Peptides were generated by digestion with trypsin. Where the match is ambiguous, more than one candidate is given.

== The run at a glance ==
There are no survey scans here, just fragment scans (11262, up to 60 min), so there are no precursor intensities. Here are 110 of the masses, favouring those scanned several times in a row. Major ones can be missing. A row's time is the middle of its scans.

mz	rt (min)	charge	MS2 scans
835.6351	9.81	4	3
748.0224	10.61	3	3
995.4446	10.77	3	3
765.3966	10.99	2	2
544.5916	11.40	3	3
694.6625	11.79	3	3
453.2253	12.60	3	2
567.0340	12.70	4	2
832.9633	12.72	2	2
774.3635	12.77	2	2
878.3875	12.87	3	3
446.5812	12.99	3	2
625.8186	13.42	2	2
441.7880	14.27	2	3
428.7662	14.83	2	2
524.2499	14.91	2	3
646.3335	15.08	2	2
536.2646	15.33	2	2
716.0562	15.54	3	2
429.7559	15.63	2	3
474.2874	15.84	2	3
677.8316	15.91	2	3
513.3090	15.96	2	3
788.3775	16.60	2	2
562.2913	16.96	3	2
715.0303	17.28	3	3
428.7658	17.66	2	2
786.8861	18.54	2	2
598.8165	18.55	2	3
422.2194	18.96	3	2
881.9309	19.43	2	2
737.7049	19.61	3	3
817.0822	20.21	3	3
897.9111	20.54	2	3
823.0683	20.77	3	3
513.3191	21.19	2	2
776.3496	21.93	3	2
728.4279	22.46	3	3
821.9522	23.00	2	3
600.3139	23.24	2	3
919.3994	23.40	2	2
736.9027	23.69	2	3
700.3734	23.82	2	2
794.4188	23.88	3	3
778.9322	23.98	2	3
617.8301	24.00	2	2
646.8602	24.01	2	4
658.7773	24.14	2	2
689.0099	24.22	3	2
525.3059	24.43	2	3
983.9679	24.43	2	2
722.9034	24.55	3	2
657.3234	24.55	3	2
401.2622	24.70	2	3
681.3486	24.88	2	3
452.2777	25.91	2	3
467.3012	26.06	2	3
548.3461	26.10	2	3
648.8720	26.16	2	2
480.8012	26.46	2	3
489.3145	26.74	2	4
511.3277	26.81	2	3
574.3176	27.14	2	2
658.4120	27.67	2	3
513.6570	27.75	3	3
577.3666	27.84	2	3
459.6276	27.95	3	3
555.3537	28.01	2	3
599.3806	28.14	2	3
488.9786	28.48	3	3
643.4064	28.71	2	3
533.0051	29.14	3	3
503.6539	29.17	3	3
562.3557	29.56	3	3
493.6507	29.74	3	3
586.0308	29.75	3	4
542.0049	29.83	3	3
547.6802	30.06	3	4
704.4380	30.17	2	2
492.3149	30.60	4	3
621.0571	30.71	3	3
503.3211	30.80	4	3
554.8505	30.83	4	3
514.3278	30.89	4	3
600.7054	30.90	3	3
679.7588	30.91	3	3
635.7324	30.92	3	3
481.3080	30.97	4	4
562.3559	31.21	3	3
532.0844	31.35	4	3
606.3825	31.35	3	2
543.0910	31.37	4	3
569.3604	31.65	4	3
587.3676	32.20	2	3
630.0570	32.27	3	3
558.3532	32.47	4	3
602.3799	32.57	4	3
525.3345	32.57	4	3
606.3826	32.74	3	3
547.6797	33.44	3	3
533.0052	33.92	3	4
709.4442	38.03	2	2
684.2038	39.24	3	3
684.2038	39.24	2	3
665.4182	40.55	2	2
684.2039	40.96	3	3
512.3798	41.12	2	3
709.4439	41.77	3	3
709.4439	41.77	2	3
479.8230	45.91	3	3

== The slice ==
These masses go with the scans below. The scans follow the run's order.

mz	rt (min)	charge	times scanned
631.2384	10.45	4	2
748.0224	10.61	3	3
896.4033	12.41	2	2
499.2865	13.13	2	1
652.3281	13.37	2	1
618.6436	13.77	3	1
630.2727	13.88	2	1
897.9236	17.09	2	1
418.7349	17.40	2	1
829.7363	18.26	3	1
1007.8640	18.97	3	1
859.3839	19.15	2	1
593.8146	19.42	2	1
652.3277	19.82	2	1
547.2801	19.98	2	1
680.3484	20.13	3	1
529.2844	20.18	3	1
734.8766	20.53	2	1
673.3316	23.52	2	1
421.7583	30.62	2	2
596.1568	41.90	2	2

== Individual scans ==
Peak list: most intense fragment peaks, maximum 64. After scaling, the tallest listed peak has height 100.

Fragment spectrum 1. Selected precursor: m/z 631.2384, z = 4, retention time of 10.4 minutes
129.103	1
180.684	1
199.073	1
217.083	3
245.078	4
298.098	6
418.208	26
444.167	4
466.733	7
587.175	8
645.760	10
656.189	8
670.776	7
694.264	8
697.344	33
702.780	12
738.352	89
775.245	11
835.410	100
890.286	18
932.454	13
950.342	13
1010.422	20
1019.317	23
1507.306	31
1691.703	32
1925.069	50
Call: HC(+57.02)EC(+57.02)STDEVNSEDM(+15.99)DAYC(+57.02)RK, 90%
Annotated peaks:
- y1-H2O, 129.103
- b2, 298.098
- b4, 587.175
- y10 2+, 645.760
- b5-H2O, 656.189
- y11-NH3 2+, 694.264
- y5, 697.344
- y11 2+, 702.780
- b6, 775.245
- b7, 890.286
- b8, 1019.317

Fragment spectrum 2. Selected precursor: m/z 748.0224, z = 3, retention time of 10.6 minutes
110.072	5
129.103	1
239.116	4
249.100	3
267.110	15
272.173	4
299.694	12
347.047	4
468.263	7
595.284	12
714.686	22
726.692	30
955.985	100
Call: HESAGLKGTDAM(+15.99)GEEN(+0.98)GLRPR, 60%
Annotated peaks:
- immonium H, 110.072
- a2, 239.116
- b2-H2O, 249.100
- b2, 267.110
- y2, 272.173
- y5 2+, 299.694
- b6, 595.284
- prec-CH4SO 3+, 726.692

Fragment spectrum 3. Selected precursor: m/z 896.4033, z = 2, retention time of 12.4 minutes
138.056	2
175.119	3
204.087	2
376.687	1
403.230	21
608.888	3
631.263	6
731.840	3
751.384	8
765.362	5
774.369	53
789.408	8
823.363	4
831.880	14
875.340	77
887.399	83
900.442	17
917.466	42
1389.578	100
Call: EDRTEEDQGTLDVER, 99%
Annotated peaks:
- y1, 175.119
- y3, 403.230
- b5, 631.263
- y13-H2O 2+, 765.362
- y13 2+, 774.369
- y7, 789.408
- y14-NH3 2+, 823.363
- y14 2+, 831.880
- b7, 875.340
- prec-H2O 2+, 887.399
- y8-NH3, 900.442
- y8, 917.466
- b12, 1389.578

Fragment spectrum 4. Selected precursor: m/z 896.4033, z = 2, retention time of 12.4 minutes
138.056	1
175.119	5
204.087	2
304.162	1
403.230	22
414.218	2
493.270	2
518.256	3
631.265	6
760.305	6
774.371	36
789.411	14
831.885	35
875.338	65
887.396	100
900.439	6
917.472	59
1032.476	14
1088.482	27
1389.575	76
Same precursor as scan 3 and at about the same time. The peaks in common include scan 3's b7, b12, y1, y3, y7, y8, y13 2+ and y14 2+.
Call: EDRTEEDQGTLDVER, 99%
Annotated peaks:
- y1, 175.119
- y2, 304.162
- y3, 403.230
- y4, 518.256
- b5, 631.265
- b6, 760.305
- y13 2+, 774.371
- y7, 789.411
- y14 2+, 831.885
- b7, 875.338
- prec-H2O 2+, 887.396
- y8-NH3, 900.439
- y8, 917.472
- b12, 1389.575

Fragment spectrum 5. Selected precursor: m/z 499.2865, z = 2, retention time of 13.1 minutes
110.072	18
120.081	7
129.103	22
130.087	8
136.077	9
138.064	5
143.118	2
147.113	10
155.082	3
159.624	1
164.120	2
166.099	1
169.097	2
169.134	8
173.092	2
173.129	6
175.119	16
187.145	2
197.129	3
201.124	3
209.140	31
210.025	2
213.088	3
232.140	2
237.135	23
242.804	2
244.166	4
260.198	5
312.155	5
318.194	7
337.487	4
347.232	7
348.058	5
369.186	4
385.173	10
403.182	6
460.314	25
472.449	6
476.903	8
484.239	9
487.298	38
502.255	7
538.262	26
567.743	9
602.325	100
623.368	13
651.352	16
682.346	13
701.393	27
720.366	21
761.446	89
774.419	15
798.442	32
Call: HVVSDLSLK, 99%
Annotated peaks:
- immonium H, 110.072
- y1-H2O, 129.103
- y1-NH3, 130.087
- y1, 147.113
- internal LS-CO, 173.129
- internal LS, 201.124
- a2, 209.140
- b2, 237.135
- y2, 260.198
- b3-H2O, 318.194
- y3, 347.232
- internal SDLS, 403.182
- y4, 460.314
- b5, 538.262
- b6, 651.352
- b7-H2O, 720.366
- y7, 761.446

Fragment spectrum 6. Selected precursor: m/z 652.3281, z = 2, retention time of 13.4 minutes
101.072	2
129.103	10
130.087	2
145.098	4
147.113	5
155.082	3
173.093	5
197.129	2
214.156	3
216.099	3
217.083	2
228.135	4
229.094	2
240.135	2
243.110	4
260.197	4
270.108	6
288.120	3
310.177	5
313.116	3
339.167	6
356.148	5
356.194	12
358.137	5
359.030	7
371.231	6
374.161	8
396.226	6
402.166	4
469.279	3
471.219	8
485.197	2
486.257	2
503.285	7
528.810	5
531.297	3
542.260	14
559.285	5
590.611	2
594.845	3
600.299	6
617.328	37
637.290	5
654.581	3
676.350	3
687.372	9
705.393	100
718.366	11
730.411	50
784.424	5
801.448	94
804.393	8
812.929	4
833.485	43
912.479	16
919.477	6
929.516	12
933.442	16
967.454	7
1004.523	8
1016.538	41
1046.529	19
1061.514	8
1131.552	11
Call: ATDSQALNNELK, 99%
Annotated peaks:
- immonium Q, 101.072
- y1-H2O, 129.103
- y1-NH3, 130.087
- a2, 145.098
- y1, 147.113
- b2-H2O, 155.082
- b2, 173.093
- internal SQ, 216.099
- internal TD, 217.083
- internal NN, 229.094
- y2, 260.197
- b3-H2O, 270.108
- b3, 288.120
- internal NNE, 358.137
- y3-H2O, 371.231
- internal DSQA, 402.166
- internal LNNE, 471.219
- b5-H2O, 485.197
- y4-NH3, 486.257
- y4, 503.285
- y5-NH3, 600.299
- y5, 617.328
- y6, 730.411
- y7-NH3, 784.424
- y7, 801.448
- y8-NH3, 912.479
- y8, 929.516
- y9, 1016.538
Likely interfering peptide: LNQLKPGLQYK (2+), giving b2 228.135, y2 310.177, b3 356.194, b4 469.279, y6 705.393, y7 833.485

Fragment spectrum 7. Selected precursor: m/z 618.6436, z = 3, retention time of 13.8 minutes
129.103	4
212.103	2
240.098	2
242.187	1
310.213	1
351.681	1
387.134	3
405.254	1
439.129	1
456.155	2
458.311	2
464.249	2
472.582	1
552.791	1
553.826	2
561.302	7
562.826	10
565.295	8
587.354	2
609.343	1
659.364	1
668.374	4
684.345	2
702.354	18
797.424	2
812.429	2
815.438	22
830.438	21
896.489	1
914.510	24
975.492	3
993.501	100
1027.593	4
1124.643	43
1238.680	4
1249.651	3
Call: EQM(+15.99)NPNPIVLHTTTSR, 99%
Annotated peaks:
- internal NP, 212.103
- b2-H2O, 240.098
- internal PIV, 310.213
- y6 2+, 351.681
- b3-H2O, 387.134
- y4, 464.249
- y10-H2O 2+, 553.826
- y10 2+, 562.826
- y5, 565.295
- y12-H2O 2+, 659.364
- y12 2+, 668.374
- y6-H2O, 684.345
- y6, 702.354
- y7-H2O, 797.424
- y7, 815.438
- y8-H2O, 896.489
- y8, 914.510
- b9-CH4SO, 975.492
- y9, 1027.593
- y10, 1124.643
- y11, 1238.680

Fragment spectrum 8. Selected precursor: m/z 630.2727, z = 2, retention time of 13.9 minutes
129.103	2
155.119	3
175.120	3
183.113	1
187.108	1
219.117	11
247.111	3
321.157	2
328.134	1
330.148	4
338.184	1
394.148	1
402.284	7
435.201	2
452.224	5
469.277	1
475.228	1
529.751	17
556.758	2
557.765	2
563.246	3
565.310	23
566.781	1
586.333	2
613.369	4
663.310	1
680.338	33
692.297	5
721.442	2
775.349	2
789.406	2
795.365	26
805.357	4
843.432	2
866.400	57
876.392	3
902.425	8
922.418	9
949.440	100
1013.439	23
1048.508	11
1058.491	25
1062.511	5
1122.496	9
Call: M(+15.99)VM(+15.99)ADDLNYR, 99%
Annotated peaks:
- y1, 175.120
- b2-CH4SO, 183.113
- a2, 219.117
- b2, 247.111
- y2-NH3, 321.157
- b3-CH4SO, 330.148
- y2, 338.184
- b3, 394.148
- y3-NH3, 435.201
- y3, 452.224
- y9 2+, 556.758
- y4, 565.310
- y5-NH3, 663.310
- y5, 680.338
- y6, 795.365
- y7, 866.400
- y8-CH4SO, 949.440
- y8, 1013.439
- y9-CH4SO, 1048.508

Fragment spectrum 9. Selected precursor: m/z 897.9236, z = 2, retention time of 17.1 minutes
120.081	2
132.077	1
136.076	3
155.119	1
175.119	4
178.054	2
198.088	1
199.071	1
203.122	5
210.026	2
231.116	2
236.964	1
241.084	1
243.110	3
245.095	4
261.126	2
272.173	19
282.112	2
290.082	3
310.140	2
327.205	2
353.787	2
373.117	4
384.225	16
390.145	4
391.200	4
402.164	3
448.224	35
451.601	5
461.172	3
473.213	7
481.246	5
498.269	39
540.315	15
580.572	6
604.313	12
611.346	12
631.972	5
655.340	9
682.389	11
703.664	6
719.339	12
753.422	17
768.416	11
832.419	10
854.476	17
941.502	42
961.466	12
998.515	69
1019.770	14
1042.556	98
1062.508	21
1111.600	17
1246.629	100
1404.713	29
Call: EC(+57.02)TGTGFTSTAALPEPR, 99%
Annotated peaks:
- immonium F, 120.081
- y1, 175.119
- y2, 272.173
- b2, 290.082
- b3-H2O, 373.117
- y4-NH3, 481.246
- y4, 498.269
- y5, 611.346
- y6, 682.389
- y7, 753.422
- y8, 854.476
- y9, 941.502
- y10, 1042.556
- y12, 1246.629
- y14, 1404.713

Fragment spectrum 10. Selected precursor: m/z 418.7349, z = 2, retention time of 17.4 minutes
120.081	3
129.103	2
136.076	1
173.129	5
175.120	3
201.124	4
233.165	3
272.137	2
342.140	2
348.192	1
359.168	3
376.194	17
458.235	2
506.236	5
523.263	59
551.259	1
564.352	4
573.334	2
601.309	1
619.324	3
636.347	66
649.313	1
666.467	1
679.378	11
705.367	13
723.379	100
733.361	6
Call: LSLFSNR, 99%
Annotated peaks:
- immonium F, 120.081
- a2, 173.129
- y1, 175.120
- b2, 201.124
- y2-NH3, 272.137
- internal SLF, 348.192
- y3-NH3, 359.168
- y3, 376.194
- y4-NH3, 506.236
- y4, 523.263
- y5-NH3, 619.324
- y5, 636.347
- y6-H2O, 705.367
- y6, 723.379

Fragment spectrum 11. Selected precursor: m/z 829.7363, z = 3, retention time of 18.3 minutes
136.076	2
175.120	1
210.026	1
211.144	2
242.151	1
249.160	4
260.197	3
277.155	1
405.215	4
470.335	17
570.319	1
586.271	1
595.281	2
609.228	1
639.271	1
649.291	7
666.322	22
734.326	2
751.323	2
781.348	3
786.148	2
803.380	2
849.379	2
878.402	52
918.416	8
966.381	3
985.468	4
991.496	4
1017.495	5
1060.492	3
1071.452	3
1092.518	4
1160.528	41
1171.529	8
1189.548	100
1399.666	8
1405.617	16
Call: YLQLVEAAGHNEGNLPDAYQER, 99%
Annotated peaks:
- immonium Y, 136.076
- y1, 175.120
- a2, 249.160
- b2, 277.155
- b3, 405.215
- y4, 595.281
- y5-NH3, 649.291
- y5, 666.322
- y6, 781.348
- y7, 878.402
- y18 2+, 985.468
- y8, 991.496
- b20 2+, 1092.518
- y12, 1405.617

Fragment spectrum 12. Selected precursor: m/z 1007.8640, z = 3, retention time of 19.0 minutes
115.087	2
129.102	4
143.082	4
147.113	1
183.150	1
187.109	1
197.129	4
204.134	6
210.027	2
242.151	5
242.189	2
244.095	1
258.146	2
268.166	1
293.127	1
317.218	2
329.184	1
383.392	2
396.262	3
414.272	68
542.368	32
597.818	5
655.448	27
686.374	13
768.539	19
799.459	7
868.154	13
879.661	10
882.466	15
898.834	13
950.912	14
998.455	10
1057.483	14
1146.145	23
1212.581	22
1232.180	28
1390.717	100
Call: AAVSDDGDAVRPTVVEGEDQELLLKPIGK, 90%
Annotated peaks:
- a2, 115.087
- y1-H2O, 129.102
- b2, 143.082
- y1, 147.113
- y2-NH3, 187.109
- y2, 204.134
- b3, 242.151
- internal LK, 242.189
- internal DQ, 244.095
- internal AVS, 258.146
- internal PIG, 268.166
- y3, 317.218
- b4, 329.184
- y4-H2O, 396.262
- y4, 414.272
- y5, 542.368
- y6, 655.448
- y7, 768.539
- b11, 1057.483
- y21 2+, 1146.145
- y23 2+, 1232.180
- y26 2+, 1390.717

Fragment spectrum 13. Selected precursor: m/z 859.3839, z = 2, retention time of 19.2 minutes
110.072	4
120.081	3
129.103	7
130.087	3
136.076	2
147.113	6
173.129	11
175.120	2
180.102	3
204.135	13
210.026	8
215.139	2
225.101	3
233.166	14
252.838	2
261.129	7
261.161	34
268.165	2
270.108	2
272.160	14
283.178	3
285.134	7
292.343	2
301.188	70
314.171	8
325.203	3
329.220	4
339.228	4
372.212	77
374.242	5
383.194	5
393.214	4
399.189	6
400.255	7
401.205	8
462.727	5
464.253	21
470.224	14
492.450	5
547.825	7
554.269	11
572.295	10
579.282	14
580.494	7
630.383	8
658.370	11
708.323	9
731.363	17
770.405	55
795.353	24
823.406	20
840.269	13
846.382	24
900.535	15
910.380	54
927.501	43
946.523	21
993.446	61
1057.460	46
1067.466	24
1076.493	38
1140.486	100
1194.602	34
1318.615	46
Call: SLAELM(+15.99)FDSEDAM(+15.99)VK, 99%
Annotated peaks:
- immonium F, 120.081
- y1-H2O, 129.103
- y1-NH3, 130.087
- y1, 147.113
- a2, 173.129
- b3, 272.160
- y3-CH4SO, 329.220
- b4-H2O, 383.194
- y3, 393.214
- y4-CH4SO, 400.255
- b4, 401.205
- y4, 464.253
- y5, 579.282
- y6, 708.323
- y7, 795.353
- y8-CH4SO, 846.382
- y8, 910.380
- y9-CH4SO, 993.446
- y9, 1057.460
- y10-CH4SO, 1140.486

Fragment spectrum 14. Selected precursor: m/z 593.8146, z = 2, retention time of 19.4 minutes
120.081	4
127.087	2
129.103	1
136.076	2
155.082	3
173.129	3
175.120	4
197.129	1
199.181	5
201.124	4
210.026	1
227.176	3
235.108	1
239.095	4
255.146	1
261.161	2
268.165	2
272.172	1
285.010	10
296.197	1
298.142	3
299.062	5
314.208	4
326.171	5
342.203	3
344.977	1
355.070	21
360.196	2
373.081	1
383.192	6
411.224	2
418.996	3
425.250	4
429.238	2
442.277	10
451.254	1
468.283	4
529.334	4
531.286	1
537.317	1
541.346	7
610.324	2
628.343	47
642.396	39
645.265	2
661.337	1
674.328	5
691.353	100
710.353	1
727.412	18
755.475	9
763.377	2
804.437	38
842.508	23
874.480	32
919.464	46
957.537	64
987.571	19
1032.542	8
Call: GPLDLPSGFQR, 99%
Annotated peaks:
- immonium F, 120.081
- a2, 127.087
- b2, 155.082
- y1, 175.120
- b3, 268.165
- internal PLD, 326.171
- internal LDL, 342.203
- b4, 383.192
- y6-NH3, 674.328
- y6, 691.353
- y7, 804.437
- y8, 919.464
- y9, 1032.542
Likely interfering peptide: SILFVPTSAPR (2+), giving b2 201.124, y2 272.172, b3 314.208, y5 531.286, y6 628.343, y7 727.412, y8 874.480

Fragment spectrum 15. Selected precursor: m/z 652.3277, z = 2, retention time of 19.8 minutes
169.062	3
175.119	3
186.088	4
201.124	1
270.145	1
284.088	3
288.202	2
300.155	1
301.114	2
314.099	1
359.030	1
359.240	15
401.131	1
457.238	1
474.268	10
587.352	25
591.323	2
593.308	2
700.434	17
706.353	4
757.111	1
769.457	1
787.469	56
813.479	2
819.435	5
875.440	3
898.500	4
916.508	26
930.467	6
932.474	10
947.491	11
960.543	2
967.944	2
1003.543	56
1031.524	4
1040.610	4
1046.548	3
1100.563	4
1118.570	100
Call: GQDSESIIDALR, 99%
Annotated peaks:
- b2-NH3, 169.062
- y1, 175.119
- b2, 186.088
- internal SI, 201.124
- b3-NH3, 284.088
- y2, 288.202
- internal IDA, 300.155
- b3, 301.114
- y3, 359.240
- y4-NH3, 457.238
- y4, 474.268
- y5, 587.352
- y6, 700.434
- y7-H2O, 769.457
- y7, 787.469
- y8-H2O, 898.500
- y8, 916.508
- y9, 1003.543
- y10-H2O, 1100.563
- y10, 1118.570

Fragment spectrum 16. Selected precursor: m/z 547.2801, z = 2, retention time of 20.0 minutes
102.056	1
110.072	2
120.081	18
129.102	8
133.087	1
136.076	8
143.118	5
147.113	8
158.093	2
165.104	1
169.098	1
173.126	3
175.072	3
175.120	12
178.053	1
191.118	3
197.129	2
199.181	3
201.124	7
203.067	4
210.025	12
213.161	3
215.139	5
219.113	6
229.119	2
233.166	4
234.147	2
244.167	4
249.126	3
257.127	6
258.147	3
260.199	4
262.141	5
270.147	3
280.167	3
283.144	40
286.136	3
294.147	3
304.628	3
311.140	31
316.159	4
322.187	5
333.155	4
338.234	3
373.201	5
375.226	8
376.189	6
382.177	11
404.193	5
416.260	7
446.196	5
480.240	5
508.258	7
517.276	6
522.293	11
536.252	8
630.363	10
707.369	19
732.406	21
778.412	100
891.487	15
Call: DSIANAFLDK, 99%
Annotated peaks:
- immonium F, 120.081
- y1-H2O, 129.102
- y1, 147.113
- a2, 175.072
- b2, 203.067
- internal ANA, 257.127
- y2, 262.141
- internal NAF, 333.155
- y3, 375.226
- internal FLD, 376.189
- internal ANAF, 404.193
- y4, 522.293
- y6, 707.369
- y7, 778.412

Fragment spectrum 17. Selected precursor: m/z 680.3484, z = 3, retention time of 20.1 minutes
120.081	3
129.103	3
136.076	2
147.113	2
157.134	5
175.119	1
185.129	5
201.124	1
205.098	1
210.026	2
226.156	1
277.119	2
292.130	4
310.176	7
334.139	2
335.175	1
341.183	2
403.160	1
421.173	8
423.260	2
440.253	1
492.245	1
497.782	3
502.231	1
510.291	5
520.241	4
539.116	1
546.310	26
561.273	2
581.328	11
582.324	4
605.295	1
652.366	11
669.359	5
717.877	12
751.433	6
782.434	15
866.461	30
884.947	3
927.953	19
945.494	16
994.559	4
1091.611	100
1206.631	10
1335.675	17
Call: LASGFEVEDPKDVAASLYK, 99%
Annotated peaks:
- immonium F, 120.081
- y1-H2O, 129.103
- immonium Y, 136.076
- y1, 147.113
- a2, 157.134
- b2, 185.129
- internal SL, 201.124
- internal GF, 205.098
- internal PK, 226.156
- internal FE, 277.119
- internal SGF, 292.130
- y2, 310.176
- internal GFE, 334.139
- internal DPK, 341.183
- internal SGFE, 421.173
- y3, 423.260
- internal PKDV, 440.253
- y9 2+, 497.782
- y4, 510.291
- y10 2+, 546.310
- y5, 581.328
- internal PKDVAA, 582.324
- b6, 605.295
- y6, 652.366
- y13 2+, 717.877
- y7, 751.433
- y8, 866.461
- y17 2+, 927.953
- y9, 994.559
- y10, 1091.611
- y11, 1206.631
- y12, 1335.675

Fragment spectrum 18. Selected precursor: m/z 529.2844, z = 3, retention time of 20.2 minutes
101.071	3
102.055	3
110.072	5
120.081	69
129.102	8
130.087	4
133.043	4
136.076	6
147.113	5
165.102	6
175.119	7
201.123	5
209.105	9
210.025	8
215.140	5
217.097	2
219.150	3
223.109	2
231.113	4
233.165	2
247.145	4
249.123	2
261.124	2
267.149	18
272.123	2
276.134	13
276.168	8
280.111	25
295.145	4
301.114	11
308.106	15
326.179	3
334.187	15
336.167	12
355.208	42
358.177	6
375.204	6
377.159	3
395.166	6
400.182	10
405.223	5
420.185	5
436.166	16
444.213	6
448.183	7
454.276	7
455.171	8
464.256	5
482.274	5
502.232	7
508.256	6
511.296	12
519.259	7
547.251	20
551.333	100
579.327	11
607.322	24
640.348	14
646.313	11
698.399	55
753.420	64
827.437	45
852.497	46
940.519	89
Call: VGDQFVLEFPVHAK, 99%
Annotated peaks:
- immonium Q, 101.071
- immonium E, 102.055
- immonium H, 110.072
- immonium F, 120.081
- a2, 129.102
- y1-NH3, 130.087
- y1, 147.113
- y2-NH3, 201.123
- internal HA, 209.105
- internal FV-CO, 219.150
- internal FV, 247.145
- b3, 272.123
- internal QF, 276.134
- y5 2+, 276.168
- internal GDQ, 301.114
- internal PVH, 334.187
- y3, 355.208
- internal QFV, 375.204
- b4, 400.182
- y7-H2O 2+, 405.223
- internal GDQF, 448.183
- y4, 454.276
- y9-H2O 2+, 511.296
- b5, 547.251
- y5, 551.333
- b6, 646.313
- y6, 698.399
- y7, 827.437
- y8, 940.519

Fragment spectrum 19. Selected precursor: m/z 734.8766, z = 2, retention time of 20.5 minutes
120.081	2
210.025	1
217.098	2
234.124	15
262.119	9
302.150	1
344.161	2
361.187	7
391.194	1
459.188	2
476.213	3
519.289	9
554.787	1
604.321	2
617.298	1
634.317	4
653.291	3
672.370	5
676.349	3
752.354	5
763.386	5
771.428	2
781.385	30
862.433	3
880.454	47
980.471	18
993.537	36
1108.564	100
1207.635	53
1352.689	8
Call: NFVDIVFDRESK, 99%
Annotated peaks:
- immonium F, 120.081
- a2, 234.124
- b2, 262.119
- b3-NH3, 344.161
- b3, 361.187
- y6 2+, 391.194
- b4-NH3, 459.188
- b4, 476.213
- y4, 519.289
- y9 2+, 554.787
- y10 2+, 604.321
- y5, 634.317
- y6, 781.385
- y7, 880.454
- y8, 993.537
- y9, 1108.564
- y10, 1207.635

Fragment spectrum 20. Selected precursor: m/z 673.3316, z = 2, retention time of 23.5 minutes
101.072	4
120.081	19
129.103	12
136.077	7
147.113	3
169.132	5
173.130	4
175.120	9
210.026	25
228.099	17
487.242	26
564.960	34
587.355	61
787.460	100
Against scan 15, the neutral mass is about 42.01 Da heavier. The peaks in common include scan 15's y1, y5 and y7. Shifted by that mass: that scan's b2 to 228.099.
Call: (+42.01)-GQDSESIIDALR, 90%
Annotated peaks:
- immonium Q, 101.072
- y1, 175.120
- b2, 228.099
- y5, 587.355
- y7, 787.460

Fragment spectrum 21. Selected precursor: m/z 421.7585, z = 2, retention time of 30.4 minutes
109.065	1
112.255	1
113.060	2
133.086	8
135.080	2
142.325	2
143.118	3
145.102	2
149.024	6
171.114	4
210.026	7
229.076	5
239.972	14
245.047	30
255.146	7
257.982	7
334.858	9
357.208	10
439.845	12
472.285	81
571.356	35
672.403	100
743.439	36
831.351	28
Call: VATVSLPR, 75%
Annotated peaks:
- a2, 143.118
- b2, 171.114
- y2-NH3, 255.146
- y4, 472.285
- b6, 571.356
- y6, 672.403
- y7, 743.439

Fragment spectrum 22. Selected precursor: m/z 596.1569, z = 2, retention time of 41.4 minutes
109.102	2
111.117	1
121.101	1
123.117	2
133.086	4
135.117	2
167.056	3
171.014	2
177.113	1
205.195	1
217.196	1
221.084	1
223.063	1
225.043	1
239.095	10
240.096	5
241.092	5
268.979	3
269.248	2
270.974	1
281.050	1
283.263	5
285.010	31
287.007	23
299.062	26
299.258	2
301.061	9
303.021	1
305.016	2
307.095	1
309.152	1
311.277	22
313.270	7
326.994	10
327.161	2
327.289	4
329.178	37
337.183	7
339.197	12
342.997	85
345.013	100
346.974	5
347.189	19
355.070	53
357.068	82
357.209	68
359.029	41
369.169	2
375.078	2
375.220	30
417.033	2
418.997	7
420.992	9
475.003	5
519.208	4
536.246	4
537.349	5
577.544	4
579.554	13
Call: no reliable match

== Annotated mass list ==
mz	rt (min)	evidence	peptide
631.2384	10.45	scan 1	HC(+57.02)EC(+57.02)STDEVNSEDM(+15.99)DAYC(+57.02)RK
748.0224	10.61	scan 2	HESAGLKGTDAM(+15.99)GEEN(+0.98)GLRPR (uncertain)
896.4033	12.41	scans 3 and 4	EDRTEEDQGTLDVER
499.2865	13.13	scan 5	HVVSDLSLK
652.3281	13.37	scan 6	ATDSQALNNELK
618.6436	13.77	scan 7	EQM(+15.99)NPNPIVLHTTTSR
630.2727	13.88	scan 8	M(+15.99)VM(+15.99)ADDLNYR
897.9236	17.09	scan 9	EC(+57.02)TGTGFTSTAALPEPR
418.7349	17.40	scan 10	LSLFSNR
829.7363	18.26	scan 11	YLQLVEAAGHNEGNLPDAYQER
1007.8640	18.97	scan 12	AAVSDDGDAVRPTVVEGEDQELLLKPIGK
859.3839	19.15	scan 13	SLAELM(+15.99)FDSEDAM(+15.99)VK
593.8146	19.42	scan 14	GPLDLPSGFQR
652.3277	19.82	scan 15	GQDSESIIDALR
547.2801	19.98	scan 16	DSIANAFLDK
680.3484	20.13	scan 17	LASGFEVEDPKDVAASLYK
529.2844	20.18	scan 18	VGDQFVLEFPVHAK
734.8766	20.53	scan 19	NFVDIVFDRESK
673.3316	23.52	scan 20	(+42.01)-GQDSESIIDALR
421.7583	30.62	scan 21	VATVSLPR (uncertain)
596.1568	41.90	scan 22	unknown